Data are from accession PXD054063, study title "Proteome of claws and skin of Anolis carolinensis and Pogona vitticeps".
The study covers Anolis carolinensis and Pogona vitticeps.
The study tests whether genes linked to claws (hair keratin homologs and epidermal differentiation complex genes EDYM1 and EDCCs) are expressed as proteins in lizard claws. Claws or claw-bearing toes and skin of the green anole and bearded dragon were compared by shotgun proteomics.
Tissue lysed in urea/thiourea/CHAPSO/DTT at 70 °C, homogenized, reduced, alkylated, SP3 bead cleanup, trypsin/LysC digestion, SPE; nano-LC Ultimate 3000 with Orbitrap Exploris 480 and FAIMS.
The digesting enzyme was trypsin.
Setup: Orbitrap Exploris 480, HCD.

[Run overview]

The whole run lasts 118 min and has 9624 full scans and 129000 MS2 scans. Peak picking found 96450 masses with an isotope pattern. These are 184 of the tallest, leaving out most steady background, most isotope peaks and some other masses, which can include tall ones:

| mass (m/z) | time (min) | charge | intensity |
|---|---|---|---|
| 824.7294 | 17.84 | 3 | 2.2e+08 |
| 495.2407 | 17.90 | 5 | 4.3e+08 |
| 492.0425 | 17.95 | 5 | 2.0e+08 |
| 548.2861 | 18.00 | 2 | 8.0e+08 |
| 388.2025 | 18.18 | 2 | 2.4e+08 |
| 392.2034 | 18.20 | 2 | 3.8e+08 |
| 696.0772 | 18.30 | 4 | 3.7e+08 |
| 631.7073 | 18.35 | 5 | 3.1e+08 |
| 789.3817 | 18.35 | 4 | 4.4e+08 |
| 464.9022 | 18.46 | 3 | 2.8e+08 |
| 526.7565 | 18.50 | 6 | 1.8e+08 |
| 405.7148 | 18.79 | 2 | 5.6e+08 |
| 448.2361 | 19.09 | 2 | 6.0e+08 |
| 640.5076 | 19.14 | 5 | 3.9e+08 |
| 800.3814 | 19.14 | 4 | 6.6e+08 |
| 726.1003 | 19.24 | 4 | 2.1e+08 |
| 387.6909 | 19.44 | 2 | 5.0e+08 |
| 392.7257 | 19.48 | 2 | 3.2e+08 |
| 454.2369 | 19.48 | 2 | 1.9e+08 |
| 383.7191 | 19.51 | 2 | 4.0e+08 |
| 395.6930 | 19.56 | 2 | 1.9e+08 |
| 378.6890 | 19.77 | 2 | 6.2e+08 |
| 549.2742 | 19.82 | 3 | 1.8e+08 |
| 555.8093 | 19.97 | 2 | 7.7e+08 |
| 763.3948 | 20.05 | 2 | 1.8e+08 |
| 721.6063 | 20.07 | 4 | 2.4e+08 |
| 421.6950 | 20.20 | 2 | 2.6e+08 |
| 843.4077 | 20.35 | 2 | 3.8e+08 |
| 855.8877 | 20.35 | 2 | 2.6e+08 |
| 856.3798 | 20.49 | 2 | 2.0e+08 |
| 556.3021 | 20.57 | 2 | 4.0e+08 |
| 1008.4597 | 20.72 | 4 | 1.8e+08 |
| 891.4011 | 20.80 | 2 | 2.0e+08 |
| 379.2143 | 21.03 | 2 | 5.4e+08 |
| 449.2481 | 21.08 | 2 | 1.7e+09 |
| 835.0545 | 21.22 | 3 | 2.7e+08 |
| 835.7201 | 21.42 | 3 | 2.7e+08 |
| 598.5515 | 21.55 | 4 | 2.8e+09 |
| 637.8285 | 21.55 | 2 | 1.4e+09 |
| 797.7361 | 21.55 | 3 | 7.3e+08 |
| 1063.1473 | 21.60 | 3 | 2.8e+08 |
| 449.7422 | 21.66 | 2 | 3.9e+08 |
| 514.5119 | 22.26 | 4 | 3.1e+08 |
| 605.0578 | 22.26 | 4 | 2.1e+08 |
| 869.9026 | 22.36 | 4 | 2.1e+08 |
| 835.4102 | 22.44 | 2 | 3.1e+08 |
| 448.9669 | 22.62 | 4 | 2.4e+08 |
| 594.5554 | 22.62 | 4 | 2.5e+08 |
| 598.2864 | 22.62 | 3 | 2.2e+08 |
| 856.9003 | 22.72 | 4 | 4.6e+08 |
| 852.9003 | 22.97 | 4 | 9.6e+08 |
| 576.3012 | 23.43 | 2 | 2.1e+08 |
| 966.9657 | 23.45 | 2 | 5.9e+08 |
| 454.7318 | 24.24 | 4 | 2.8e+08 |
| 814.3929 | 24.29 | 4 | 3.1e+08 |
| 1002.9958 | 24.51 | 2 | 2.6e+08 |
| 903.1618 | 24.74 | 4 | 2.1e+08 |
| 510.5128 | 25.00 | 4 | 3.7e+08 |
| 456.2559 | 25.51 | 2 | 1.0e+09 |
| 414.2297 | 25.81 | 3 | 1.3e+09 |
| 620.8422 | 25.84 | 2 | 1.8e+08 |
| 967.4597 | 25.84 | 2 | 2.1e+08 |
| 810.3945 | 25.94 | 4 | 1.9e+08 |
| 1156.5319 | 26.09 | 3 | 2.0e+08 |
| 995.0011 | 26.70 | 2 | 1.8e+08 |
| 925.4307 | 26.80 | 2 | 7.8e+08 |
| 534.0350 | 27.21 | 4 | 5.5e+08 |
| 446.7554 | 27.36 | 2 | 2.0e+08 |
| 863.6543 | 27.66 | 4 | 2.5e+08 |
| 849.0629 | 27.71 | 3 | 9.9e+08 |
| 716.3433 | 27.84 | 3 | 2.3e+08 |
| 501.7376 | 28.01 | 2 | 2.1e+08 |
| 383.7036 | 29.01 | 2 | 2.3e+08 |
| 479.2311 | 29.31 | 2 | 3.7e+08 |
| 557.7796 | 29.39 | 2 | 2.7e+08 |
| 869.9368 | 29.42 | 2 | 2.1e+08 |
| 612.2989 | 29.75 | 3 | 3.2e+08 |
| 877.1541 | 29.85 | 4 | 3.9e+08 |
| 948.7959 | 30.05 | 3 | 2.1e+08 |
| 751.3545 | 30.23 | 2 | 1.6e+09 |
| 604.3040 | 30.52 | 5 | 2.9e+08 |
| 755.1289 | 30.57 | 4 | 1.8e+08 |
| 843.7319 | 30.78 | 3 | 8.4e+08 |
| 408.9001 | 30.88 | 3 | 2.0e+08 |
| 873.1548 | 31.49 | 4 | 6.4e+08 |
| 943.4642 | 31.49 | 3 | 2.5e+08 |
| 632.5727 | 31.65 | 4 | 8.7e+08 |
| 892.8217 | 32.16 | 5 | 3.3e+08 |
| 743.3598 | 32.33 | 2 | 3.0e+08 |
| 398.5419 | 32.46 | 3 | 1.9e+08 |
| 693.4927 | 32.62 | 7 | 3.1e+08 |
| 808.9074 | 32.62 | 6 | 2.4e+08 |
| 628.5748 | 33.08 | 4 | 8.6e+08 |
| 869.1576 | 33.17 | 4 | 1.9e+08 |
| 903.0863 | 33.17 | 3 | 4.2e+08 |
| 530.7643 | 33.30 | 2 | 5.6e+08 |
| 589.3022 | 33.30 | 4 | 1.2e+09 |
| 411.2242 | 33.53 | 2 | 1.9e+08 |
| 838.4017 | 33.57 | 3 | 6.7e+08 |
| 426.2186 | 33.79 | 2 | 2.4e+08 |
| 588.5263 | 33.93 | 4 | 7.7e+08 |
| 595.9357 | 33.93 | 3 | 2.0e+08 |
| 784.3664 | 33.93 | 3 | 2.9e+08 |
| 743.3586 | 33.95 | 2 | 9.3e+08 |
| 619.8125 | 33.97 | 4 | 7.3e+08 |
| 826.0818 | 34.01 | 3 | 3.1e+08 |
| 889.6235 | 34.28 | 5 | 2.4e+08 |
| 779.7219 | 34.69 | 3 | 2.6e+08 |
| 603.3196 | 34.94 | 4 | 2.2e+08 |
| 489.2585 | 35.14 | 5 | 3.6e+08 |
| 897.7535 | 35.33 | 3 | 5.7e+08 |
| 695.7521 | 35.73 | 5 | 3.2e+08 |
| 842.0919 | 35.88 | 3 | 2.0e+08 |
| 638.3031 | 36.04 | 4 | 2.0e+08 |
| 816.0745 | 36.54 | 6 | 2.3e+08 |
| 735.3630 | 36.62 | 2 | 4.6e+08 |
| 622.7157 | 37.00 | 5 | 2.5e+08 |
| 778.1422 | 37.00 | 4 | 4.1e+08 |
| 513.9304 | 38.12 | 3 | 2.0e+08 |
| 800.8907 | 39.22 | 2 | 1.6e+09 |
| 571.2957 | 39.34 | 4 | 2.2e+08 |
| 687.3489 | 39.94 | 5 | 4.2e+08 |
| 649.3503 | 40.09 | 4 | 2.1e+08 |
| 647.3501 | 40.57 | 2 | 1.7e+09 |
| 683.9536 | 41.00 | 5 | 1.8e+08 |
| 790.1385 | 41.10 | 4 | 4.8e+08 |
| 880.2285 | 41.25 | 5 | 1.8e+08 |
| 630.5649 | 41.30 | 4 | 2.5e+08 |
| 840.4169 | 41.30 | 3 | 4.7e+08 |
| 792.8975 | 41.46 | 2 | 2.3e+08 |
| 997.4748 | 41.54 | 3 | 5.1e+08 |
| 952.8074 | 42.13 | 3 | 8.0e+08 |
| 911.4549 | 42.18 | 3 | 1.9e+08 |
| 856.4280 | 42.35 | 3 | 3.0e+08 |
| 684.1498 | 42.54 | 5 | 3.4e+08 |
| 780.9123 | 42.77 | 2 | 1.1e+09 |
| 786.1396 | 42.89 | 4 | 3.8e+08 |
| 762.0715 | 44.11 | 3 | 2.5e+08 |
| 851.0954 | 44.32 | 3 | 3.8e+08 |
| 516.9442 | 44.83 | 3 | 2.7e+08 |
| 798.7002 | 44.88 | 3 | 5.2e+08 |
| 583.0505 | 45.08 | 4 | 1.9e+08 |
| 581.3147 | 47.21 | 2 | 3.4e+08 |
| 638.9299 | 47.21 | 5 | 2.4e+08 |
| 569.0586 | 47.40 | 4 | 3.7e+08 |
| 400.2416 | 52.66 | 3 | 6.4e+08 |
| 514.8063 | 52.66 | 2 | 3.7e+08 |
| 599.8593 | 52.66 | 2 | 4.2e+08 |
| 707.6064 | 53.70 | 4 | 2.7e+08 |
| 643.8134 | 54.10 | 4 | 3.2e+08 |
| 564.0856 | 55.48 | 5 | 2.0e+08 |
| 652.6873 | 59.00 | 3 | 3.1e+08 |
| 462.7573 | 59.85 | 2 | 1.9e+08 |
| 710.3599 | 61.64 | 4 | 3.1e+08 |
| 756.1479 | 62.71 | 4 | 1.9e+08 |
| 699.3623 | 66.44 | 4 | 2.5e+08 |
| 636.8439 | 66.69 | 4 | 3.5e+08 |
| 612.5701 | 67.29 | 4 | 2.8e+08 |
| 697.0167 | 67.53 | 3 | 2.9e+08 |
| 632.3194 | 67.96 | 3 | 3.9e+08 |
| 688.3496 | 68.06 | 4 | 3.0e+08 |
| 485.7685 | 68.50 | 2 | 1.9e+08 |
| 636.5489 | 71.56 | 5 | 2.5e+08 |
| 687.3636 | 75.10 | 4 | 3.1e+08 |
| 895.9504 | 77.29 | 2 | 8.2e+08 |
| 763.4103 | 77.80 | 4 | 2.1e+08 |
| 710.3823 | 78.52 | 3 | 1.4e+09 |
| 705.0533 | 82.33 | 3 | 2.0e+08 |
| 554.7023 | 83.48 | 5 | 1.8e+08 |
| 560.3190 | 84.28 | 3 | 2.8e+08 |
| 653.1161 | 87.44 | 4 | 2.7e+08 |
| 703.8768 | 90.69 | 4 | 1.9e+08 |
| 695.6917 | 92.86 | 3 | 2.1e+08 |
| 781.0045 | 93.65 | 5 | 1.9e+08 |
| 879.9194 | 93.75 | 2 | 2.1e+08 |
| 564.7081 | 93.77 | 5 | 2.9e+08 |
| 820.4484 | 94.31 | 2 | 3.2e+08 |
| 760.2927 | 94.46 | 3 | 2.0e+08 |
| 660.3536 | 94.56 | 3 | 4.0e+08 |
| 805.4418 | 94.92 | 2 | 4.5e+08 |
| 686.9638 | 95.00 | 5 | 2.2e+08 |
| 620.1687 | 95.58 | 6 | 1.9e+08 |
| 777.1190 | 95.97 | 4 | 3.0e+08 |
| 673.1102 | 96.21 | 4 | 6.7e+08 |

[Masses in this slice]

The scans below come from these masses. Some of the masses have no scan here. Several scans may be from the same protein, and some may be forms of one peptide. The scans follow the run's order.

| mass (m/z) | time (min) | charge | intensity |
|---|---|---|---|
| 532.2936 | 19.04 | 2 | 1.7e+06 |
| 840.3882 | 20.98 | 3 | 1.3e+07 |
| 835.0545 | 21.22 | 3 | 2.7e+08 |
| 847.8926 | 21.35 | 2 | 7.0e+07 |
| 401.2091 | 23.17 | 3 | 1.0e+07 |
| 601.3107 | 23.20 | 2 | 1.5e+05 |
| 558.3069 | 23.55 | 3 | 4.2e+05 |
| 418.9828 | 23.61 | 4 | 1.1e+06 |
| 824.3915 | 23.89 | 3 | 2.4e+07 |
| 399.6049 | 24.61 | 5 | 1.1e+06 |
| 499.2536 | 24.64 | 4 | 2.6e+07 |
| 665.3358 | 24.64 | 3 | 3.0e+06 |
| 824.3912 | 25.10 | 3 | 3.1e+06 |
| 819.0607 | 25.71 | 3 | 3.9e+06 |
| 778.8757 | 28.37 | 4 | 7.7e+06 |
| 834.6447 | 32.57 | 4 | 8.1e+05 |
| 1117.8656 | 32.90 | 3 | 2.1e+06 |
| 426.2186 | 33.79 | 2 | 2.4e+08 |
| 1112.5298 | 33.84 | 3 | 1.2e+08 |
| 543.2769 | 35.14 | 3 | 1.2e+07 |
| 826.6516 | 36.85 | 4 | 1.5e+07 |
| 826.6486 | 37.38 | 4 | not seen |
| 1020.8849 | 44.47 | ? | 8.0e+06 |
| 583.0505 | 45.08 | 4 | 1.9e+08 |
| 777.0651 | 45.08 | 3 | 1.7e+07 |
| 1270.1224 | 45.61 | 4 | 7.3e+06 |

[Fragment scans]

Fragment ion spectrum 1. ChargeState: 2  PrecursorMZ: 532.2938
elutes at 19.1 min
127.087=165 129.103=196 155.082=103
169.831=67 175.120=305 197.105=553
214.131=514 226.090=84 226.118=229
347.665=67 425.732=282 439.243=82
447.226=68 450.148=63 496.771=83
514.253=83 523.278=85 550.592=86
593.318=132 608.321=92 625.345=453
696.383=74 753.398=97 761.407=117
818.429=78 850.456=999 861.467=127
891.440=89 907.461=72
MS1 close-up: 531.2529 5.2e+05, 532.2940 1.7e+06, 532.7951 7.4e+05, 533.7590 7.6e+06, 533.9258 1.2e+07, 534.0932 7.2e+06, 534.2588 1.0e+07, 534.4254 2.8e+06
First choice: GRPGAPGPAGAR
Match confidence: 0.99
Protein: Collagen alpha-1(I) chain isoform X1 (COL1A1, A0A6J0TM70)
Assignments:
int PG-CO	127.087
int PG	155.082
y1	175.120
b2-NH3	197.105
b2	214.131
int PGA	226.118
y10 2+	425.732
b5	439.243
b7	593.318
y7-NH3	608.321
y7	625.345
y8	696.383
y9	753.398
b9	761.407
b10	818.429
y10	850.456

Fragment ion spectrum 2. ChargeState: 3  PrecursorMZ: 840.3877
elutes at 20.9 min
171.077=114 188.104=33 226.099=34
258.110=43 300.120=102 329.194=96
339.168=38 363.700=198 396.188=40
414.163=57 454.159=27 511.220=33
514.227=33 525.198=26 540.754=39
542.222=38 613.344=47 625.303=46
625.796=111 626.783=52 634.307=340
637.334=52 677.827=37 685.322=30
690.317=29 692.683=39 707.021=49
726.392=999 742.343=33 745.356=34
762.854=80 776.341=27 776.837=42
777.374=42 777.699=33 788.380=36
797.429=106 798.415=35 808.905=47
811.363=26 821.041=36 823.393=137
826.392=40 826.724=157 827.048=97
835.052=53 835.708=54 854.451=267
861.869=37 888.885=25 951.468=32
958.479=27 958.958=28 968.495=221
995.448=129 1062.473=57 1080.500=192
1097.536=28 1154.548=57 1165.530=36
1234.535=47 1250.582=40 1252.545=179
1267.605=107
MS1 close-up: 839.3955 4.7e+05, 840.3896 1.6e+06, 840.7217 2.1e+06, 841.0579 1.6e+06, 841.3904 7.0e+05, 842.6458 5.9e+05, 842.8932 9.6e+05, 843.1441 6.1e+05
First choice: GDP(+15.99)GPAGP(+15.99)KGEP(+15.99)GSP(+15.99)GENGAP(+15.99)GQVGPR
Match confidence: 0.30
Not ruled out: GDP(+15.99)GP(+15.99)AGPKGEP(+15.99)GSP(+15.99)GENGAP(+15.99)GQVGPR 0.05
Too few site-determining ions to place the modification firmly.
Protein: Collagen alpha-1(I) chain isoform X1 (COL1A1, A0A6J0TM70), if the peptide is right
Assignments for the first candidate:
int P(+15.99)G	171.077
a3	258.110
int GEP(+15.99)	300.120
y3	329.194
int P(+15.99)GPA	339.168
y7 2+	363.700
b9-H2O 2+	396.188
int P(+15.99)GEN	414.163
b6	511.220
y11-NH3 2+	540.754
int P(+15.99)GENGA	542.222
y6	613.344
y13-H2O 2+	625.303
y13-NH3 2+	625.796
b14 2+	626.783
y13 2+	634.307
y14 2+	677.827
y7	726.392
y24 3+	745.356
y16 2+	762.854
b17 2+	776.341
b17 2+ isotope	776.837
y8	797.429
y9	854.451
b19 2+	861.869
y10-NH3	951.468
y10	968.495
b11	995.448
y11-NH3	1080.500
y11	1097.536
y12	1154.548
b13	1165.530
b14-H2O	1234.535
y13-NH3	1250.582
b14	1252.545
y13	1267.605

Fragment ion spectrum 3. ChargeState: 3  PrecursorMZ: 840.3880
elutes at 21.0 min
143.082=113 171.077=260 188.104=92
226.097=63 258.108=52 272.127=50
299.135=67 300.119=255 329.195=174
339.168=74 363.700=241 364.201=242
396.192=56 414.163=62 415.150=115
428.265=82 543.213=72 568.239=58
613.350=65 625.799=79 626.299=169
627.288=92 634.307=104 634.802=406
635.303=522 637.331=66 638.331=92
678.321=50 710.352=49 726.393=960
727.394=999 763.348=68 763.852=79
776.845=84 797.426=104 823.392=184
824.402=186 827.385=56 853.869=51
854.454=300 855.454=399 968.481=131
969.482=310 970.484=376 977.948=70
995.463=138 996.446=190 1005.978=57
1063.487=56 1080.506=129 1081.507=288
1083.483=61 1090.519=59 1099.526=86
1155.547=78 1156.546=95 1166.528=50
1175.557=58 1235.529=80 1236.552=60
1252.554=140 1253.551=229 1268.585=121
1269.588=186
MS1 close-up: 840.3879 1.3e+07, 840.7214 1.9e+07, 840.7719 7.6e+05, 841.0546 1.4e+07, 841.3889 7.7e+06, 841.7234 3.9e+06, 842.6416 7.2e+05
First choice: GDP(+15.99)GPAGP(+15.99)KGEP(+15.99)GSP(+15.99)GENGAP(+15.99)GQVGPR
Match confidence: 0.30
Protein: Collagen alpha-1(I) chain isoform X1 (COL1A1, A0A6J0TM70), if the peptide is right
Assignments:
a3	258.108
int P(+15.99)GQ	299.135
int GEP(+15.99)	300.119
y3	329.195
int P(+15.99)GPA	339.168
y7 2+	363.700
b9-H2O 2+	396.192
int P(+15.99)GEN	414.163
y4	428.265
b7	568.239
y6	613.350
y13-NH3 2+	625.799
y13 2+	634.307
y7	726.393
y8	797.426
y17 2+	827.385
y9	854.454
y10	968.481
b11	995.463
y21-NH3 2+	996.446
y11-NH3	1080.506
b14-NH3	1235.529
b14	1252.554

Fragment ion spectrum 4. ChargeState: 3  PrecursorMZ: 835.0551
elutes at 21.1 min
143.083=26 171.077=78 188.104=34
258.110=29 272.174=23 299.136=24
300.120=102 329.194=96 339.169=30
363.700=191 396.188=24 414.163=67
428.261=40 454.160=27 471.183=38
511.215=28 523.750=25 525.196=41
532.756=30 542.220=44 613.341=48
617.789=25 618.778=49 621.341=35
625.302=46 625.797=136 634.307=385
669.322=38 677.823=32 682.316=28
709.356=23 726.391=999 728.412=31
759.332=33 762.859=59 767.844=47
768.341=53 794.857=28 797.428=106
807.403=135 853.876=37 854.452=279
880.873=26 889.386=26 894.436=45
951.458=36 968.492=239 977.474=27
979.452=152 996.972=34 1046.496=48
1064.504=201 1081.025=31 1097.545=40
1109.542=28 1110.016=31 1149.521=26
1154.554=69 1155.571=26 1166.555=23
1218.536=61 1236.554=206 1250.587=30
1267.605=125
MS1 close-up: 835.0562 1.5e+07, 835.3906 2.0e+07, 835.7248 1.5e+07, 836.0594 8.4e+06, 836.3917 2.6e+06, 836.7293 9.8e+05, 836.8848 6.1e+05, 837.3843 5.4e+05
First choice: GDP(+15.99)GPAGPKGEP(+15.99)GSP(+15.99)GENGAP(+15.99)GQVGPR
Match confidence: 0.70
Protein: Collagen alpha-1(I) chain isoform X1 (COL1A1, A0A6J0TM70), if the peptide is right
Assignments:
int P(+15.99)G-CO	143.083
int P(+15.99)G	171.077
a3	258.110
y2	272.174
int P(+15.99)GQ	299.136
int GEP(+15.99)	300.120
y3	329.194
int P(+15.99)GPA	339.169
y7 2+	363.700
int P(+15.99)GPAG	396.188
int P(+15.99)GEN	414.163
y4	428.261
int P(+15.99)GENG	471.183
b6	511.215
int P(+15.99)GENGA	542.220
y6	613.341
b14 2+	618.778
y13-H2O 2+	625.302
y13-NH3 2+	625.797
y13 2+	634.307
y14 2+	677.823
y7-NH3	709.356
y7	726.391
b17-H2O 2+	759.332
y16 2+	762.859
b17 2+	768.341
y8	797.428
b19 2+	853.876
y9	854.452
b20-NH3 2+	880.873
b20 2+	889.386
y10-NH3	951.458
y10	968.492
b11	979.452
y21 2+	996.972
y23 2+	1081.025
y11	1097.545
y24 2+	1109.542
b13	1149.521
y12	1154.554
b14-H2O	1218.536
b14	1236.554
y13-NH3	1250.587
y13	1267.605

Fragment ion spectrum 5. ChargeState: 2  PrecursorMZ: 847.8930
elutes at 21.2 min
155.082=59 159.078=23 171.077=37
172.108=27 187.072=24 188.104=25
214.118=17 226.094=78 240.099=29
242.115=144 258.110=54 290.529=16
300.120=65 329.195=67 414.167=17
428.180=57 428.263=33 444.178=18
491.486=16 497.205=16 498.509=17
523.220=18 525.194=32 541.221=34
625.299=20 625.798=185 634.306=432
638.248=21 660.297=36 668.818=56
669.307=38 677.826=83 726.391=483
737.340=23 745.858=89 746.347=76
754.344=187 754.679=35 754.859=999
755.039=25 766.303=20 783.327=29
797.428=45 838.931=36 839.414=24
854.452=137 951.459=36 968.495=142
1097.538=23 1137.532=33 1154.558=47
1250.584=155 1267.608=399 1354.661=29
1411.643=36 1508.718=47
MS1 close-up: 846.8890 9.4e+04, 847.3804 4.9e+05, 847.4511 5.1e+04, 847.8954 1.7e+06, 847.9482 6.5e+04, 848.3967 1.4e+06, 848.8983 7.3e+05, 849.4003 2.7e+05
First choice: GEPGSP(+15.99)GENGAP(+15.99)GQVGPR
Match confidence: 0.75
Protein: Collagen alpha-1(I) chain isoform X1 (COL1A1, A0A6J0TM70), if the peptide is right
Assignments:
int PG	155.082
a2	159.078
int P(+15.99)G	171.077
b2	187.072
int GSP(+15.99)-H2O	240.099
int PGS	242.115
int GSP(+15.99)	258.110
int P(+15.99)GE	300.120
y3	329.195
int P(+15.99)GEN	414.167
b5	428.180
y4	428.263
b6-H2O	523.220
y13-H2O 2+	625.299
y13-NH3 2+	625.798
y13 2+	634.306
y14-H2O 2+	668.818
y14-NH3 2+	669.307
y14 2+	677.826
y7	726.391
y16-H2O 2+	745.858
y16-NH3 2+	746.347
y16 2+	754.859
y8	797.428
y9	854.452
y10-NH3	951.459
y10	968.495
y11	1097.538
y12-NH3	1137.532
y12	1154.558
y13-NH3	1250.584
y13	1267.608
y16	1508.718

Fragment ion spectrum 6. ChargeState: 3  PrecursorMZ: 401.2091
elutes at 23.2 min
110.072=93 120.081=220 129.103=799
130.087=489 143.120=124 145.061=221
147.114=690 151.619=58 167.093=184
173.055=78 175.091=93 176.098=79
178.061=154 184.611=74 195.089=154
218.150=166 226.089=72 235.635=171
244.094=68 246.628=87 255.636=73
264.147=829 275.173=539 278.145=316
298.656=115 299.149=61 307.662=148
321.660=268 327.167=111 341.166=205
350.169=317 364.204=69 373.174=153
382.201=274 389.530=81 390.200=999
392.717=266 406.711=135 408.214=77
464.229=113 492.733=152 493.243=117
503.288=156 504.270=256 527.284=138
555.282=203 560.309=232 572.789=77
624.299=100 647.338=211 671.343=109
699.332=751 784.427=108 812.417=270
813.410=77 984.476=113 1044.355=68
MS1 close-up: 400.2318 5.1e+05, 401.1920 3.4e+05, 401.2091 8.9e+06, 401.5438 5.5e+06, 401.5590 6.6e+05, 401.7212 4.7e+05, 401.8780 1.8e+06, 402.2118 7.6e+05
First choice: GHRGFSGLDGAK
Match confidence: 0.99
Protein: Collagen alpha-1(I) chain isoform X1 (COL1A1, A0A6J0TM70)
Assignments:
imm H	110.072
imm F	120.081
y1-H2O	129.103
y1-NH3	130.087
int SG	145.061
y1	147.114
a2	167.093
int DG	173.055
b3 2+	176.098
b2	195.089
y2	218.150
int DGA	244.094
y3	275.173
b5 2+	278.145
b6 2+	321.660
b7-H2O 2+	341.166
b7 2+	350.169
y4-NH3	373.174
y11 3+	382.201
y4	390.200
b8 2+	406.711
b4	408.214
b9 2+	464.229
b10 2+	492.733
y5	503.288
y10 2+	504.270
a5	527.284
b5	555.282
y6	560.309
y11 2+	572.789
b6-H2O	624.299
y7	647.338
a7	671.343
b7	699.332
a8	784.427
b8	812.417
b10	984.476

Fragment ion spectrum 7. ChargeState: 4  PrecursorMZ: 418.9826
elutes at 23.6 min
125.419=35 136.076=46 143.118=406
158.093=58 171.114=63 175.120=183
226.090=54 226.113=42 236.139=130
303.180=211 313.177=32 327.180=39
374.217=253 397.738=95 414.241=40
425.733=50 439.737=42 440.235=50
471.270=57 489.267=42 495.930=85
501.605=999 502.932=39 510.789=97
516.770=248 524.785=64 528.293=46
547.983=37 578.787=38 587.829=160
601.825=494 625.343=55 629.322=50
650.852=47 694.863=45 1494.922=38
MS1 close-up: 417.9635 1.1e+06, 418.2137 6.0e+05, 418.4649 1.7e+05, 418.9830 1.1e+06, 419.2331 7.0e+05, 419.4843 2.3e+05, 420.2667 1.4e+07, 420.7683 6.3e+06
Relative to scan 1, this peptide measures about 609.33 Da heavier. Shared peaks include that scan's y1, y7 and y10 2+.
First choice: GLPGERGRPGAPGPAGAR
Match confidence: 0.99
Protein: Collagen alpha-1(I) chain isoform X1 (COL1A1, A0A6J0TM70)
Assignments:
a2	143.118
y1-NH3	158.093
b2	171.114
y1	175.120
y5 2+	236.139
y3	303.180
y7 2+	313.177
y4	374.217
y10 2+	425.733
y5	471.270
b10 2+	489.267
y16 3+	501.605
b11 2+	524.785
y6	528.293
b13 2+	601.825
y7	625.343
y15-NH3 2+	694.863

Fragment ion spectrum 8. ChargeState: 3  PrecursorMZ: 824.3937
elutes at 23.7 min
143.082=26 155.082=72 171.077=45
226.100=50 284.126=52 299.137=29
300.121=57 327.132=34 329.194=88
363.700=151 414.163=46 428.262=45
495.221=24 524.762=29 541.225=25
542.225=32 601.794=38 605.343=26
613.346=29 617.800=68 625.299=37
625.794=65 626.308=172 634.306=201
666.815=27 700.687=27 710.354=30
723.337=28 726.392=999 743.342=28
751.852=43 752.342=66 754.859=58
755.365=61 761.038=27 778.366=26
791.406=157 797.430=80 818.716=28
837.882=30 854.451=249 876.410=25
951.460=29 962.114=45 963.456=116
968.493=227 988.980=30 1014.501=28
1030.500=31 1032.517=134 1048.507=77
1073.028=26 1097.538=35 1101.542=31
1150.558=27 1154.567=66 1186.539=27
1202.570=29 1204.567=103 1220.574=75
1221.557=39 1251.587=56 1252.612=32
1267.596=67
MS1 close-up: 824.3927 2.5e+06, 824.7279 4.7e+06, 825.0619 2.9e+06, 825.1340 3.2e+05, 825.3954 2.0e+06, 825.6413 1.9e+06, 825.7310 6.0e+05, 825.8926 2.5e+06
First choice: GDPGPAGPKGEPGSP(+15.99)GENGAP(+15.99)GQVGPR
Match confidence: 0.75
Protein: Collagen alpha-1(I) chain isoform X1 (COL1A1, A0A6J0TM70), if the peptide is right
Assignments:
int P(+15.99)G-CO	143.082
int PG	155.082
int P(+15.99)G	171.077
int GEP	284.126
a4	299.137
int P(+15.99)GE	300.121
b4	327.132
y3	329.194
y7 2+	363.700
int P(+15.99)GEN	414.163
y4	428.262
b6	495.221
int PGSP(+15.99)GE	541.225
int P(+15.99)GENGA	542.225
y6	613.346
y13-H2O 2+	625.299
y13-NH3 2+	625.794
y13 2+	634.306
y7	726.392
b17-H2O 2+	743.342
b17 2+	752.342
y16 2+	754.859
y16 2+ isotope	755.365
y8	797.430
precursor-NH3 3+	818.716
b19 2+	837.882
y9	854.451
y10-NH3	951.460
b11	963.456
y10	968.493
y21 2+	988.980
y23 2+	1073.028
y11	1097.538
y24 2+	1101.542
y12	1154.567
b14-H2O	1186.539
b14	1204.567
y13	1267.596

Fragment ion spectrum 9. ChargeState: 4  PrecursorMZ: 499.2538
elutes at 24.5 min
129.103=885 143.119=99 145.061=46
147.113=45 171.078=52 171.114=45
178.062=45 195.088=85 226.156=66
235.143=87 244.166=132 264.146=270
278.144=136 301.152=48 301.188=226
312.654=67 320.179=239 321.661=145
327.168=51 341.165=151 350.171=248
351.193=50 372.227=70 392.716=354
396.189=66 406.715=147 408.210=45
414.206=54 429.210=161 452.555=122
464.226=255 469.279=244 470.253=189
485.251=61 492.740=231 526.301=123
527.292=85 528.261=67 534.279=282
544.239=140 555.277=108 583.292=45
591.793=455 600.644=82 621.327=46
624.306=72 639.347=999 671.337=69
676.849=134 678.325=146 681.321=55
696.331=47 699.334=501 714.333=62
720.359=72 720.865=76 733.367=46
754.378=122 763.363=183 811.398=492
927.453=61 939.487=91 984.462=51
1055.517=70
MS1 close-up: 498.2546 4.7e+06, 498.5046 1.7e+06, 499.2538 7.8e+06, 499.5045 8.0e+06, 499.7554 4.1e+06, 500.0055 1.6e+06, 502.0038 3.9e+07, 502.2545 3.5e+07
Against scan 6, the neutral mass is about 792.38 Da heavier. Recurring here: that scan's b6 2+, b7, b7 2+, b8 2+, b9 2+, b10, b10 2+ and y1.
First choice: GHRGFSGLDGAKGDP(+15.99)GPAGPK
Match confidence: 0.90
Protein: Collagen alpha-1(I) chain isoform X1 (COL1A1, A0A6J0TM70)
Assignments:
y1-H2O	129.103
int GL-CO	143.119
int SG	145.061
y1	147.113
int P(+15.99)G	171.078
int GL	171.114
b2	195.088
y2-H2O	226.156
y5 2+	235.143
y2	244.166
b5 2+	278.144
int KGD	301.152
y3	301.188
b6-H2O 2+	312.654
y7 2+	320.179
b6 2+	321.661
b7-H2O 2+	341.165
b7 2+	350.171
b3	351.193
y4	372.227
int P(+15.99)GPAG	396.189
b8 2+	406.715
b4	408.210
b13 3+	414.206
b14 3+	452.555
b9 2+	464.226
y5	469.279
y10 2+	470.253
b10 2+	492.740
y6	526.301
b11 2+	528.261
y12 2+	534.279
b5	555.277
b12-H2O 2+	583.292
y13 2+	591.793
y19 3+	600.644
b6-H2O	624.306
y7	639.347
a7	671.337
y15 2+	676.849
b14 2+	678.325
b7-H2O	681.321
b7	699.334
y16 2+	720.359
y16 2+ isotope	720.865
y8	754.378
b16 2+	763.363
y9	811.398
b9	927.453
y10	939.487
b10	984.462
b11	1055.517

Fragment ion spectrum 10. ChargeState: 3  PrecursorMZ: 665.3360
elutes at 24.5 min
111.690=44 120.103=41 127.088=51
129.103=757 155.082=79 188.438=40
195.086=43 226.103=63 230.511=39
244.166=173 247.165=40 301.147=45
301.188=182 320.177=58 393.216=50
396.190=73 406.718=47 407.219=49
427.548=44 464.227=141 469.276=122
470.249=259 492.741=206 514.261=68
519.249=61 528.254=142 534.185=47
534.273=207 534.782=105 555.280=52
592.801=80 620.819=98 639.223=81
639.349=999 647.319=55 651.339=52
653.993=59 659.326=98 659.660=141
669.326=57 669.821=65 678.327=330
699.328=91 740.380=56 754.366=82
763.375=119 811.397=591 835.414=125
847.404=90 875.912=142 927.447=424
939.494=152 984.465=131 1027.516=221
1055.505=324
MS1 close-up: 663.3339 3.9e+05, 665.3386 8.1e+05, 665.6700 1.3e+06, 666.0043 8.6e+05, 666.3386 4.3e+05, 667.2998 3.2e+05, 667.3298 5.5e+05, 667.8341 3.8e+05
Same neutral mass as scan 9, at another charge and at about the same time. Shared peaks include scan 9's y5, y7, y7 2+, y8, y9, y10, y10 2+ and y12 2+.
First choice: GHRGFSGLDGAKGDP(+15.99)GPAGPK
Match confidence: 0.75
Protein: Collagen alpha-1(I) chain isoform X1 (COL1A1, A0A6J0TM70), if the peptide is right
Assignments:
int GP-CO	127.088
y1-H2O	129.103
int GP	155.082
b2	195.086
y2	244.166
y3	301.188
y7 2+	320.177
int P(+15.99)GPAG	396.190
b8 2+	406.718
b8 2+ isotope	407.219
b9 2+	464.227
y5	469.276
y10 2+	470.249
b10 2+	492.741
b11-H2O 2+	519.249
b11 2+	528.254
y12 2+	534.273
b5	555.280
b13 2+	620.819
y7	639.349
precursor-H2O 3+	659.326
precursor-NH3 3+	659.660
b14-H2O 2+	669.326
b14-NH3 2+	669.821
b14 2+	678.327
b7	699.328
y8	754.366
b16 2+	763.375
y9	811.397
b18 2+	847.404
b19 2+	875.912
b9	927.447
y10	939.494
b10	984.465
a11	1027.516
b11	1055.505

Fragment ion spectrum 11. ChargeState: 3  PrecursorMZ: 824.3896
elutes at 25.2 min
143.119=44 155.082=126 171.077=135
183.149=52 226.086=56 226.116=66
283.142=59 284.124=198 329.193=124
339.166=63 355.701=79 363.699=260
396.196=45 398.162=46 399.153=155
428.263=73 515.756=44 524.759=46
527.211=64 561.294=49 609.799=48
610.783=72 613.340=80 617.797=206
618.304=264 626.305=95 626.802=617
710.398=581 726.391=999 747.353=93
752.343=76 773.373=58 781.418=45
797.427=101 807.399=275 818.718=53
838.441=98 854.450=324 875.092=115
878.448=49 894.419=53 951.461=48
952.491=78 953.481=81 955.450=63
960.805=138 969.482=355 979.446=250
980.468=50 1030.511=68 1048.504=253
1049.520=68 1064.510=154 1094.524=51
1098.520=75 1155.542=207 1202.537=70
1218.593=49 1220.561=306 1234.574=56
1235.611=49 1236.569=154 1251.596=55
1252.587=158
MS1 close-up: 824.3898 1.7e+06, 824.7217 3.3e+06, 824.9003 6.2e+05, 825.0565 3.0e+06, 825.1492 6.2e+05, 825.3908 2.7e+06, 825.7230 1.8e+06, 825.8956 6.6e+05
First choice: GDP(+15.99)GPAGPKGEPGSPGENGAP(+15.99)GQVGPR
Match confidence: 0.30
Protein: Collagen alpha-1(I) chain isoform X1 (COL1A1, A0A6J0TM70), if the peptide is right
Assignments:
int GPAG	283.142
int GEP	284.124
y3	329.193
int P(+15.99)GPA	339.166
y7 2+	363.699
y4	428.263
b14 2+	610.783
y6	613.340
y13-NH3 2+	617.797
y13 2+	626.305
y7	726.391
b17 2+	752.343
y8	797.427
precursor-NH3 3+	818.718
y9	854.450
y10-NH3	951.461
b11	979.446
b14-H2O	1202.537
b14	1220.561
y13-NH3	1234.574
y13	1251.596

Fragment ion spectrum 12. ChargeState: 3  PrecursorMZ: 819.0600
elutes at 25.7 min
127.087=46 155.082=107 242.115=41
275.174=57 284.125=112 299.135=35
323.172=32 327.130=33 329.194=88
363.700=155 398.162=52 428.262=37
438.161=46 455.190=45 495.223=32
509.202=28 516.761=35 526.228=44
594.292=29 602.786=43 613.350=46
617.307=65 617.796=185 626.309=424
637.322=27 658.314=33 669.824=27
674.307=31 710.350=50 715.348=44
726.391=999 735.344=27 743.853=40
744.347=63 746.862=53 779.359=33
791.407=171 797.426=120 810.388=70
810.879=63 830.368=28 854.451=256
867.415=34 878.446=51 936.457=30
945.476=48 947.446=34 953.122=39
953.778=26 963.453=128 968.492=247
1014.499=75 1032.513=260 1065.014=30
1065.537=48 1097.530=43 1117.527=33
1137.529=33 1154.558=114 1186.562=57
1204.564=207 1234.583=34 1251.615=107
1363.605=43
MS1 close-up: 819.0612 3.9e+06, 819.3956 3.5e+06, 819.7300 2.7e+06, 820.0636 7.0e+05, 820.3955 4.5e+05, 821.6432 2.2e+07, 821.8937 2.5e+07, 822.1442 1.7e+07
First choice: GDPGPAGPKGEPGSPGENGAP(+15.99)GQVGPR
Match confidence: 0.90
Protein: Collagen alpha-1(I) chain isoform X1 (COL1A1, A0A6J0TM70)
Assignments:
int PG-CO	127.087
int PG	155.082
a3	242.115
int GEP	284.125
a4	299.135
int PGPA	323.172
b4	327.130
y3	329.194
y7 2+	363.700
y4	428.262
int PGENG	455.190
b6	495.223
int PGENGA	526.228
b14 2+	602.786
y6	613.350
y13-H2O 2+	617.307
y13-NH3 2+	617.796
y13 2+	626.309
y14 2+	669.824
y7	726.391
b17-H2O 2+	735.344
b17 2+	744.347
y16 2+	746.862
y8	797.426
y9	854.451
b11	963.453
y10	968.492
y23 2+	1065.014
y11	1097.530
b13	1117.527
y12-NH3	1137.529
y12	1154.558
b14-H2O	1186.562
b14	1204.564
y13-NH3	1234.583
y13	1251.615

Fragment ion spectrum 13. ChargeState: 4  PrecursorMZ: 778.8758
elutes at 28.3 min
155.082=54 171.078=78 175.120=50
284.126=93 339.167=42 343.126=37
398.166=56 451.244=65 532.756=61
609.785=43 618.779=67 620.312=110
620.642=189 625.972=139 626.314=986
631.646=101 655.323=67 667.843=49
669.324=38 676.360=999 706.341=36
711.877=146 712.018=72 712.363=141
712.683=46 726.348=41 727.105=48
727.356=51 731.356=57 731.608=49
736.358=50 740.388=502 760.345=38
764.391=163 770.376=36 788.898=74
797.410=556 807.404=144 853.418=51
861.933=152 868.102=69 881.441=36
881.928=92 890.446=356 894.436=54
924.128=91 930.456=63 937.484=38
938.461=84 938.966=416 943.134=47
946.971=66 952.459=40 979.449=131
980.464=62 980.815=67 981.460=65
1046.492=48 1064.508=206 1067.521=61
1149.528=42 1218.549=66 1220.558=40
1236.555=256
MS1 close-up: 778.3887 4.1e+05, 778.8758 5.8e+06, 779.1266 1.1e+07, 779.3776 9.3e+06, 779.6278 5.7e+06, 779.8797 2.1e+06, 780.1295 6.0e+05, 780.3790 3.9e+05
First choice: GDP(+15.99)GPAGPKGEP(+15.99)GSPGENGAP(+15.99)GQVGPRGLP(+15.99)GER
Match confidence: 0.35
Protein: Collagen alpha-1(I) chain isoform X1 (COL1A1, A0A6J0TM70), if the peptide is right
Assignments:
int GP	155.082
int P(+15.99)G	171.078
y1	175.120
int PGE	284.126
int P(+15.99)GPA	339.167
b4	343.126
int PGEN	398.166
y13 3+	451.244
b14-H2O 2+	609.785
b14 2+	618.779
y19 3+	626.314
y20 3+	655.323
y13-NH3 2+	667.843
y13 2+	676.360
y14 2+	711.877
y22 3+	712.018
y15 2+	740.388
b17 2+	760.345
y16-NH3 2+	788.898
y16 2+	797.410
y17-NH3 2+	853.418
y17 2+	861.933
y27 3+	868.102
y18-H2O 2+	881.441
y18-NH3 2+	881.928
y18 2+	890.446
y29 3+	924.128
y19-NH3 2+	930.456
y9-NH3	937.484
y19 2+	938.966
y30 3+	943.134
b11	979.449
y31 3+	980.815
y22 2+	1067.521
b13	1149.528
b14-H2O	1218.549
b14	1236.555

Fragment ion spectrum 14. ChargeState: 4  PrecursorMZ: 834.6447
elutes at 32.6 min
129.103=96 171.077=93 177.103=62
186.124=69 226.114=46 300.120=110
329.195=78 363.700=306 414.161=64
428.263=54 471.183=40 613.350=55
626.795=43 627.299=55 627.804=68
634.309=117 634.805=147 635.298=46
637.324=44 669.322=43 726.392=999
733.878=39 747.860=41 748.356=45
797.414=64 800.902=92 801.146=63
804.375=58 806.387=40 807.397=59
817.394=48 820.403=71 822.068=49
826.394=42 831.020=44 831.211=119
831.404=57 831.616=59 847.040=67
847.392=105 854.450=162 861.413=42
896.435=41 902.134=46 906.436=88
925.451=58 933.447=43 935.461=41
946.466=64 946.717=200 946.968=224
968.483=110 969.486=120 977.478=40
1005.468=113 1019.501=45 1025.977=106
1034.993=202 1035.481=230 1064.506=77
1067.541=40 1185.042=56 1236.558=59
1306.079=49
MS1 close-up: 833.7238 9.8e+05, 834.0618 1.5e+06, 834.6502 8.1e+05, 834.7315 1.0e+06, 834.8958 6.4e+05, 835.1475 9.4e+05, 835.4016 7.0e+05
First choice: GFSGLDGAKGDP(+15.99)GPAGPKGEP(+15.99)GSP(+15.99)GENGAP(+15.99)GQVGPR
Match confidence: 0.30
Protein: Collagen alpha-1(I) chain isoform X1 (COL1A1, A0A6J0TM70), if the peptide is right
Assignments:
int P(+15.99)G	171.077
a2	177.103
int KG	186.124
int GEP(+15.99)	300.120
y3	329.195
y7 2+	363.700
int P(+15.99)GEN	414.161
y4	428.263
int P(+15.99)GENG	471.183
y6	613.350
y13 2+	634.309
y13 2+ isotope	634.805
y7	726.392
y9	854.450
b20 2+	906.436
y10	968.483
y10 isotope	969.486
a11	977.478
b11	1005.468
b23-H2O 2+	1025.977
b23 2+	1034.993

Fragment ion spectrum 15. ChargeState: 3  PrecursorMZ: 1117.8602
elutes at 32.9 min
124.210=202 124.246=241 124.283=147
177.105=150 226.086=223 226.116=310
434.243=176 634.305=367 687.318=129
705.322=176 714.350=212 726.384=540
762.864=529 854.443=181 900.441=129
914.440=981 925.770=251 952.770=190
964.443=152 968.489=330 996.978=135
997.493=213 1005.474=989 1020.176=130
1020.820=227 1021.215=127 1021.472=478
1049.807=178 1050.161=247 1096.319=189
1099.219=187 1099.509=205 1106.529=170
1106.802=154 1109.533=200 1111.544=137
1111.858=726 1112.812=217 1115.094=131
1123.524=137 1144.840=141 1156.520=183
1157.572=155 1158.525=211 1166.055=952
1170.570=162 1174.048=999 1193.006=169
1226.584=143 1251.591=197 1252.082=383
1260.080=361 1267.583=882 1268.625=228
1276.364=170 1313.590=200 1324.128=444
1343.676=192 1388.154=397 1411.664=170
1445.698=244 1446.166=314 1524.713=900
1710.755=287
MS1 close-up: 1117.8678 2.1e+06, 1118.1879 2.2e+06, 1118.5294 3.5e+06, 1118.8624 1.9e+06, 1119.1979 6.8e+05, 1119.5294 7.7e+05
First choice: GFSGLDGAKGDP(+15.99)GP(+15.99)AGPKGEP(+15.99)GSP(+15.99)GENGAP(+15.99)GQVGPR
Match confidence: 0.30
Protein: Collagen alpha-1(I) chain isoform X1 (COL1A1, A0A6J0TM70), if the peptide is right
Assignments:
a2	177.105
y13 2+	634.305
b8-H2O	687.318
b8	705.322
y7	726.384
y16 2+	762.864
y9	854.443
b20 2+	914.440
y10	968.489
y21 2+	996.978
b11	1005.474
y33 3+	1020.820
b24 2+	1099.509
precursor-H2O 3+	1111.858
b13-NH3	1158.525
y25 2+	1174.048
y27 2+	1260.080
y13	1267.583
b29 2+	1313.590
y28 2+	1324.128
y30 2+	1388.154
y15	1411.664
y16	1524.713
y18	1710.755

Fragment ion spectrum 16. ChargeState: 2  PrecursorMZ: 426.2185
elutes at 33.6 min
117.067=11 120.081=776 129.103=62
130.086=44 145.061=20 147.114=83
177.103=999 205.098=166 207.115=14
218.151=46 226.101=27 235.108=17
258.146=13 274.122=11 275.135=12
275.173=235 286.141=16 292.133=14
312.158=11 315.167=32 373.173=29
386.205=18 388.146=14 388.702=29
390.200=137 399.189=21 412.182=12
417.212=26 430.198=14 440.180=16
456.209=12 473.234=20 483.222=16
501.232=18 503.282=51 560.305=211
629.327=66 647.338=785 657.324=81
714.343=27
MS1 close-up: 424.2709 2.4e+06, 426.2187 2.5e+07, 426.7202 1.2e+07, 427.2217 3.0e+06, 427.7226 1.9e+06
Compared with scan 6, the neutral mass is about 350.18 Da lighter. Shared peaks include scan 6's y1, y2, y3, y4, y5, y6 and y7. Moved by the same mass: scan 6's b5 to 205.098 (b2 here).
First choice: GFSGLDGAK
Match confidence: 0.99
Protein: Collagen alpha-1(I) chain isoform X1 (COL1A1, A0A6J0TM70)
Assignments:
int SG-CO	117.067
imm F	120.081
y1-H2O	129.103
y1-NH3	130.086
int SG	145.061
y1	147.114
a2	177.103
b2	205.098
int FS-CO	207.115
y2	218.151
int FS	235.108
y3-NH3	258.146
b3-H2O	274.122
y3	275.173
int GLD	286.141
b3	292.133
y7-H2O 2+	315.167
y4-NH3	373.173
y8-H2O 2+	388.702
y4	390.200
precursor-H2O 2+	417.212
y5	503.282
y6	560.305
y7-H2O	629.327
y7	647.338

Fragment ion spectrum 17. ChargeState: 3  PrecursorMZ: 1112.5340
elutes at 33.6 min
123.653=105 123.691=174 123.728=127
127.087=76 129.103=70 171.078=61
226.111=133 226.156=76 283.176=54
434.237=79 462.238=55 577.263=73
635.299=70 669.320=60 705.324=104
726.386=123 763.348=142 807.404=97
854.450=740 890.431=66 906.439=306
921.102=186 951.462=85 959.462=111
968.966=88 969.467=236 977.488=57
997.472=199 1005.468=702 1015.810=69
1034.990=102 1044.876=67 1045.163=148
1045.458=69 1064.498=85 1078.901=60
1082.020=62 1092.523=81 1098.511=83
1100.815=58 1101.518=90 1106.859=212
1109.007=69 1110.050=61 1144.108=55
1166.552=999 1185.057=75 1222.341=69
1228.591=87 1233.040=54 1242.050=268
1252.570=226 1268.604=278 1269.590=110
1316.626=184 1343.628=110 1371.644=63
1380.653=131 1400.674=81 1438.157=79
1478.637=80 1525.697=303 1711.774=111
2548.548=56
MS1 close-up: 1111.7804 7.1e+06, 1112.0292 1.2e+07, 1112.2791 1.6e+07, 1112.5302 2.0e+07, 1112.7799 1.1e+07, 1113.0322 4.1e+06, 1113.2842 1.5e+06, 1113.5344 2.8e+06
First choice: GFSGLDGAKGDP(+15.99)GPAGPKGEP(+15.99)GSP(+15.99)GENGAP(+15.99)GQVGPR
Match confidence: 0.35
Protein: Collagen alpha-1(I) chain isoform X1 (COL1A1, A0A6J0TM70), if the peptide is right
Assignments:
int GPK	283.176
b5	462.238
b6	577.263
y14-NH3 2+	669.320
b8	705.324
y7	726.386
y9	854.450
b10	890.431
b20 2+	906.439
y10-NH3	951.462
y20-H2O 2+	959.462
b11	1005.468
b23 2+	1034.990
precursor-NH3 3+	1106.859
b27-NH3 2+	1233.040
b15	1343.628
y30-NH3 2+	1371.644

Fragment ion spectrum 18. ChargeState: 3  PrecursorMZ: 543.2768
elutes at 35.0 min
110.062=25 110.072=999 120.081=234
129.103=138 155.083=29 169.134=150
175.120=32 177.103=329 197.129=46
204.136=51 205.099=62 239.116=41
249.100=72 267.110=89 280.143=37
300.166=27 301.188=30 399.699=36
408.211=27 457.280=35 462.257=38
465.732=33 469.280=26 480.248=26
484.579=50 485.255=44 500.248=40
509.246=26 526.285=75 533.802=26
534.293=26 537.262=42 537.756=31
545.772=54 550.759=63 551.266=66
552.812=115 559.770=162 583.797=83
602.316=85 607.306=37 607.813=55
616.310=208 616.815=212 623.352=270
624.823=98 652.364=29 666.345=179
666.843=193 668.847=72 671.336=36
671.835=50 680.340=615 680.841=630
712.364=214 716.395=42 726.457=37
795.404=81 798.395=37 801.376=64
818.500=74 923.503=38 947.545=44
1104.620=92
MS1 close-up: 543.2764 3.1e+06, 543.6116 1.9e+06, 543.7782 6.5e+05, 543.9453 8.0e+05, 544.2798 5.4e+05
First choice: GFSGLDGAKGDPGPAGPK
Match confidence: 0.99
Protein: Collagen alpha-1(I) chain isoform X1 (COL1A1, A0A6J0TM70)
Assignments:
imm F	120.081
y1-H2O	129.103
a2	177.103
b2	205.099
y3	301.188
b9-H2O 2+	408.211
y10 2+	462.257
y5	469.280
y12 2+	526.285
y13 2+	583.797
y7	623.352
y15 2+	668.847
y16 2+	712.364
y9	795.404
y10	923.503

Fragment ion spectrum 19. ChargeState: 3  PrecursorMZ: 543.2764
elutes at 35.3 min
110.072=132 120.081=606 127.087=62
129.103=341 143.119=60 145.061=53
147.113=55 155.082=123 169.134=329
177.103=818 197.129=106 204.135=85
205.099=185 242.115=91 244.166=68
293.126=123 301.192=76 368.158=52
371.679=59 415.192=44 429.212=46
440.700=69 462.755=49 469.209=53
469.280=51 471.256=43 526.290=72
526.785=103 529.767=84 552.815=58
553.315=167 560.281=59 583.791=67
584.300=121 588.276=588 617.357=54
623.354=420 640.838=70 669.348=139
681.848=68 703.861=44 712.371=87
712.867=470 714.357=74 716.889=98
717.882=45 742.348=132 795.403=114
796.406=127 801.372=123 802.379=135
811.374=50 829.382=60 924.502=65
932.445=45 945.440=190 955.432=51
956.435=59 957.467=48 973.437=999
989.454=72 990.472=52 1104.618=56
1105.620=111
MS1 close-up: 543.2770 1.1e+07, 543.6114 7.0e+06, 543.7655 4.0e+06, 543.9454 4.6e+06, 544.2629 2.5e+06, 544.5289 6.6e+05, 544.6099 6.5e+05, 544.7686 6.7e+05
Same precursor as scan 18 and at about the same time. The peaks in common include scan 18's b2, y3, y5, y7, y9, y13 2+ and y16 2+.
First choice: GFSGLDGAKGDPGPAGPK
Match confidence: 0.99
Protein: Collagen alpha-1(I) chain isoform X1 (COL1A1, A0A6J0TM70)
Assignments:
imm F	120.081
y1-H2O	129.103
y1	147.113
a2	177.103
b2	205.099
y2	244.166
y3	301.192
y5	469.280
y6	526.290
y13 2+	583.791
y7	623.354
y16-NH3 2+	703.861
y16 2+	712.371
y9	795.403

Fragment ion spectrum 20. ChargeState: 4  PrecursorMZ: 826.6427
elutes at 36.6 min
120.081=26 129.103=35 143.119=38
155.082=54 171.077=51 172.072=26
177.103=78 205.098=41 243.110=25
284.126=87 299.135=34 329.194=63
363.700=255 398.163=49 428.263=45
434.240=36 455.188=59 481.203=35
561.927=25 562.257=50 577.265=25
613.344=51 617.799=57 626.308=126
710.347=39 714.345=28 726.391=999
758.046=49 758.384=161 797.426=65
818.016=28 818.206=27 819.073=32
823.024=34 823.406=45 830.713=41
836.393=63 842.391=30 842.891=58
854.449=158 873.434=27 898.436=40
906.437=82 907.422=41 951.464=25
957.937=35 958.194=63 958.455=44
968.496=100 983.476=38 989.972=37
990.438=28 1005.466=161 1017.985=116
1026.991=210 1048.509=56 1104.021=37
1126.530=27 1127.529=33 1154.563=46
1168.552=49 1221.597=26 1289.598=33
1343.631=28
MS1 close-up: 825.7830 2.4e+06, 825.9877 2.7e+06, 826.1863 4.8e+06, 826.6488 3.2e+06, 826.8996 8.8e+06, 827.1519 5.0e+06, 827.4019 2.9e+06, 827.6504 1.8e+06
First choice: GFSGLDGAKGDP(+15.99)GPAGPKGEPGSPGENGAP(+15.99)GQVGPR
Match confidence: 0.35
Protein: Collagen alpha-1(I) chain isoform X1 (COL1A1, A0A6J0TM70), if the peptide is right
Assignments:
imm F	120.081
int GP	155.082
int P(+15.99)G	171.077
int NG	172.072
a2	177.103
b2	205.098
int NGA	243.110
int GEP	284.126
int P(+15.99)GQ	299.135
y3	329.194
y7 2+	363.700
y4	428.263
int PGENG	455.188
b6	577.265
y6	613.344
y13-NH3 2+	617.799
y13 2+	626.308
y23 3+	710.347
y7	726.391
y8	797.426
b28 3+	836.393
y9	854.449
b20 2+	906.437
y10-NH3	951.464
y10	968.496
b22 2+	983.476
b11	1005.466
b23-H2O 2+	1017.985
b23 2+	1026.991
b25 2+	1104.021
y12	1154.563
b26 2+	1168.552
b29 2+	1289.598
b15	1343.631

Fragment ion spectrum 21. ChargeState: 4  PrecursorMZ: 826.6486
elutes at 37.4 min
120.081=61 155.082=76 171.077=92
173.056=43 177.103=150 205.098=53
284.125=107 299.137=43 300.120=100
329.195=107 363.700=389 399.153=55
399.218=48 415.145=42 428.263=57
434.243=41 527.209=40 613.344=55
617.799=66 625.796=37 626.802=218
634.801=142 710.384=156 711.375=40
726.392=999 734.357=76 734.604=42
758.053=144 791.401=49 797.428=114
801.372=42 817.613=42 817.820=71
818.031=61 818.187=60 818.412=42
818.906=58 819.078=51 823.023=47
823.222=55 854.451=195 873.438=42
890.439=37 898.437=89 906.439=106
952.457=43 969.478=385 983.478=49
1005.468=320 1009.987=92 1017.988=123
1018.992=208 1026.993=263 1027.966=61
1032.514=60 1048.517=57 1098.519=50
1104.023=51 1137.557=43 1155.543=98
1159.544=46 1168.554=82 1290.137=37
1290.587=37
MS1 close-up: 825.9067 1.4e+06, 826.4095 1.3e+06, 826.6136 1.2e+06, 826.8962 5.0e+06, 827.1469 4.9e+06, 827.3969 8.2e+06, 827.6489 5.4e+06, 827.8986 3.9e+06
First choice: GFSGLDGAKGDPGPAGPKGEP(+15.99)GSPGENGAP(+15.99)GQVGPR
Match confidence: 0.20
Not ruled out: GFSGLDGAKGDPGPAGPKGEPGSP(+15.99)GENGAP(+15.99)GQVGPR 0.10
Too few site-determining ions to place the modification firmly.
Protein: Collagen alpha-1(I) chain isoform X1 (COL1A1, A0A6J0TM70), if the peptide is right
Assignments for the first candidate:
imm F	120.081
int PG	155.082
int P(+15.99)G	171.077
int DG	173.056
a2	177.103
b2	205.098
int PGE	284.125
int P(+15.99)GQ	299.137
int GEP(+15.99)	300.120
y3	329.195
y7 2+	363.700
y8 2+	399.218
y4	428.263
y6	613.344
y13-NH3 2+	617.799
y7	726.392
y8	797.428
y9	854.451
b10	890.439
b20 2+	898.437
b22 2+	983.478
b11	1005.468
b23-H2O 2+	1017.988
b23 2+	1026.993
b25 2+	1104.023
b13	1159.544
b26 2+	1168.554

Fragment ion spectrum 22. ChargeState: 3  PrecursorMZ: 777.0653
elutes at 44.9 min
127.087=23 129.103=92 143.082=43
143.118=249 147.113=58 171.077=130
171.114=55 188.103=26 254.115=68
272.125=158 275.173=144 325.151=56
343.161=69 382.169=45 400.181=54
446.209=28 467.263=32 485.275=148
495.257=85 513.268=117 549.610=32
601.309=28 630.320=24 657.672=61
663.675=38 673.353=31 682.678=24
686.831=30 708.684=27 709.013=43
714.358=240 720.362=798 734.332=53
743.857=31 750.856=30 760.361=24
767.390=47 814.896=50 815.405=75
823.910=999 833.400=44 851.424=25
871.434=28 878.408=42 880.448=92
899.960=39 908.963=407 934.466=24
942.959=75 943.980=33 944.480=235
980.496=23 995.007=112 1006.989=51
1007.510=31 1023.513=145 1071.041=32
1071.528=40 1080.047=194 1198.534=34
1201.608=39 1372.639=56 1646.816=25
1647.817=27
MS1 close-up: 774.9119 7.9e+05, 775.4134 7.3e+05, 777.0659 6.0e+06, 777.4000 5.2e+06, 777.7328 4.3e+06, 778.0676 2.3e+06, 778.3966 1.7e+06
First choice: GLP(+15.99)GTAGLP(+15.99)GM(+15.99)KGHRGFSGLDGAK
Match confidence: 0.75
Protein: Collagen alpha-1(I) chain isoform X1 (COL1A1, A0A6J0TM70), if the peptide is right
Assignments:
y1-H2O	129.103
int P(+15.99)G-CO	143.082
a2	143.118
y1	147.113
int P(+15.99)G	171.077
b2	171.114
int P(+15.99)GT-H2O	254.115
int P(+15.99)GT	272.125
y3	275.173
int P(+15.99)GTA	343.161
int P(+15.99)GTAG	400.181
int P(+15.99)GM(+15.99)K	446.209
y5-H2O	485.275
b6-H2O	495.257
b6	513.268
y12 2+	601.309
y7-NH3	630.320
y21 3+	682.678
y22 3+	720.362
y15 2+	767.390
y16-H2O 2+	814.896
y16-NH3 2+	815.405
y16 2+	823.910
y9	851.424
y17-H2O 2+	871.434
y17 2+	880.448
y18-H2O 2+	899.960
y18 2+	908.963
y19 2+	944.480
y20 2+	995.007
y21 2+	1023.513
y22-H2O 2+	1071.041
y22-NH3 2+	1071.528
y22 2+	1080.047
y12	1201.608
y16	1646.816
y16 isotope	1647.817

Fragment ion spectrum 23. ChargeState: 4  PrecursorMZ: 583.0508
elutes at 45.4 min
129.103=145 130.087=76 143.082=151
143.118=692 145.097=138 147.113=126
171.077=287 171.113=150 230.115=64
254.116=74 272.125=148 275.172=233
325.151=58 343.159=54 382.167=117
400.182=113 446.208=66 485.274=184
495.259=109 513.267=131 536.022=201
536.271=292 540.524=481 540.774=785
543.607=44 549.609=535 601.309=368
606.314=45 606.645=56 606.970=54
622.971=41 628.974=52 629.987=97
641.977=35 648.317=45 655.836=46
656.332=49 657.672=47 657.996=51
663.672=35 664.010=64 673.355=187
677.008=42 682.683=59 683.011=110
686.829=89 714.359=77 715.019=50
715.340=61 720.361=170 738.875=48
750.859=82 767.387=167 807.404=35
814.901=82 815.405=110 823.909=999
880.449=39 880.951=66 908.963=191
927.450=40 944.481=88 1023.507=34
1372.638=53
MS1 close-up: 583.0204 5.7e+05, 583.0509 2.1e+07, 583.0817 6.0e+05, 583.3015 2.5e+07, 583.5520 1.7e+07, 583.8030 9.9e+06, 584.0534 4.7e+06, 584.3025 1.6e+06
First choice: GLP(+15.99)GTAGLP(+15.99)GM(+15.99)KGHRGFSGLDGAK
Match confidence: 0.75
Not ruled out: GLP(+15.99)GTAGLP(+15.99)GMKGH(+15.99)RGFSGLDGAK 0.10
Too few site-determining ions to place the modification firmly.
Protein: Collagen alpha-1(I) chain isoform X1 (COL1A1, A0A6J0TM70)
Assignments for the first candidate:
y1-H2O	129.103
y1-NH3	130.087
int P(+15.99)G-CO	143.082
a2	143.118
y1	147.113
int P(+15.99)G	171.077
b2	171.113
int GTA	230.115
int P(+15.99)GT-H2O	254.116
int P(+15.99)GT	272.125
y3	275.172
int P(+15.99)GTAG	400.182
int P(+15.99)GM(+15.99)K	446.208
y5-H2O	485.274
b6-H2O	495.259
b6	513.267
y22 4+	540.524
y22 4+ isotope	540.774
y16 3+	549.609
y12 2+	601.309
y18 3+	606.314
y18 3+ isotope	606.645
y19 3+	629.987
y20 3+	663.672
y20 3+ isotope	664.010
y21 3+	682.683
y22 3+	720.361
y14 2+	738.875
y15 2+	767.387
y16-H2O 2+	814.901
y16-H2O 2+ isotope	815.405
y16 2+	823.909
y17 2+	880.449
y17 2+ isotope	880.951
y18 2+	908.963
y19 2+	944.481
y21 2+	1023.507

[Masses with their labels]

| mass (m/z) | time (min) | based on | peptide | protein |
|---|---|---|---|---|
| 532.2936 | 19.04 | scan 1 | GRPGAPGPAGAR | COL1A1 |
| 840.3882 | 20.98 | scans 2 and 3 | GDP(+15.99)GPAGP(+15.99)KGEP(+15.99)GSP(+15.99)GENGAP(+15.99)GQVGPR (only a guess) | COL1A1, if the peptide is right |
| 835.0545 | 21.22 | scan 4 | GDP(+15.99)GPAGPKGEP(+15.99)GSP(+15.99)GENGAP(+15.99)GQVGPR (uncertain) | COL1A1, if the peptide is right |
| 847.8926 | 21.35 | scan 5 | GEPGSP(+15.99)GENGAP(+15.99)GQVGPR (uncertain) | COL1A1, if the peptide is right |
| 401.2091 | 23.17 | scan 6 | GHRGFSGLDGAK | COL1A1 |
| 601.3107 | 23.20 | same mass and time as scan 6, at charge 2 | GHRGFSGLDGAK | COL1A1 |
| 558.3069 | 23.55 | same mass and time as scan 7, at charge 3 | GLPGERGRPGAPGPAGAR | COL1A1 |
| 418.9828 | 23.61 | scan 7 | GLPGERGRPGAPGPAGAR | COL1A1 |
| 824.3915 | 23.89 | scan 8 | GDPGPAGPKGEPGSP(+15.99)GENGAP(+15.99)GQVGPR (uncertain) | COL1A1, if the peptide is right |
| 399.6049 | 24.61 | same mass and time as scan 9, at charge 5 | GHRGFSGLDGAKGDP(+15.99)GPAGPK | COL1A1 |
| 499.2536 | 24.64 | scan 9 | GHRGFSGLDGAKGDP(+15.99)GPAGPK | COL1A1 |
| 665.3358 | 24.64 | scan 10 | GHRGFSGLDGAKGDP(+15.99)GPAGPK (uncertain) | COL1A1, if the peptide is right |
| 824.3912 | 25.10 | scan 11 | GDP(+15.99)GPAGPKGEPGSPGENGAP(+15.99)GQVGPR (only a guess) | COL1A1, if the peptide is right |
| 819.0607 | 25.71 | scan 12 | GDPGPAGPKGEPGSPGENGAP(+15.99)GQVGPR | COL1A1 |
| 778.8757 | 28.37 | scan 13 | GDP(+15.99)GPAGPKGEP(+15.99)GSPGENGAP(+15.99)GQVGPRGLP(+15.99)GER (only a guess) | COL1A1, if the peptide is right |
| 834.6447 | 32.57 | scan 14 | GFSGLDGAKGDP(+15.99)GPAGPKGEP(+15.99)GSP(+15.99)GENGAP(+15.99)GQVGPR (only a guess) | COL1A1, if the peptide is right |
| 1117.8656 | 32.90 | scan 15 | GFSGLDGAKGDP(+15.99)GP(+15.99)AGPKGEP(+15.99)GSP(+15.99)GENGAP(+15.99)GQVGPR (only a guess) | COL1A1, if the peptide is right |
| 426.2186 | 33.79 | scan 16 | GFSGLDGAK | COL1A1 |
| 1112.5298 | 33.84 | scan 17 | GFSGLDGAKGDP(+15.99)GPAGPKGEP(+15.99)GSP(+15.99)GENGAP(+15.99)GQVGPR (only a guess) | COL1A1, if the peptide is right |
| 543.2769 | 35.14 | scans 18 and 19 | GFSGLDGAKGDPGPAGPK | COL1A1 |
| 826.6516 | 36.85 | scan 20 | GFSGLDGAKGDP(+15.99)GPAGPKGEPGSPGENGAP(+15.99)GQVGPR (only a guess) | COL1A1, if the peptide is right |
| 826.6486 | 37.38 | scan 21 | GFSGLDGAKGDPGPAGPKGEP(+15.99)GSPGENGAP(+15.99)GQVGPR (only a guess) | COL1A1, if the peptide is right |
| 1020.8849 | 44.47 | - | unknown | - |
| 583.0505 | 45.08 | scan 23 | GLP(+15.99)GTAGLP(+15.99)GM(+15.99)KGHRGFSGLDGAK (site uncertain) | COL1A1 |
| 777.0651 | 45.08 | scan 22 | GLP(+15.99)GTAGLP(+15.99)GM(+15.99)KGHRGFSGLDGAK (uncertain) | COL1A1, if the peptide is right |
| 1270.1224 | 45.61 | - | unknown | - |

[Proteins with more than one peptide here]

- Scans 1, 6, 7, 9, 12, 16, 18, 19 and 23: 8 peptides of Collagen alpha-1(I) chain isoform X1 (COL1A1, A0A6J0TM70). These scans cover residues 244-312 of its 1453 residues. Scans 2, 3, 4, 5, 8, 10, 11, 13, 14, 15, 17, 20, 21 and 22 may belong here too.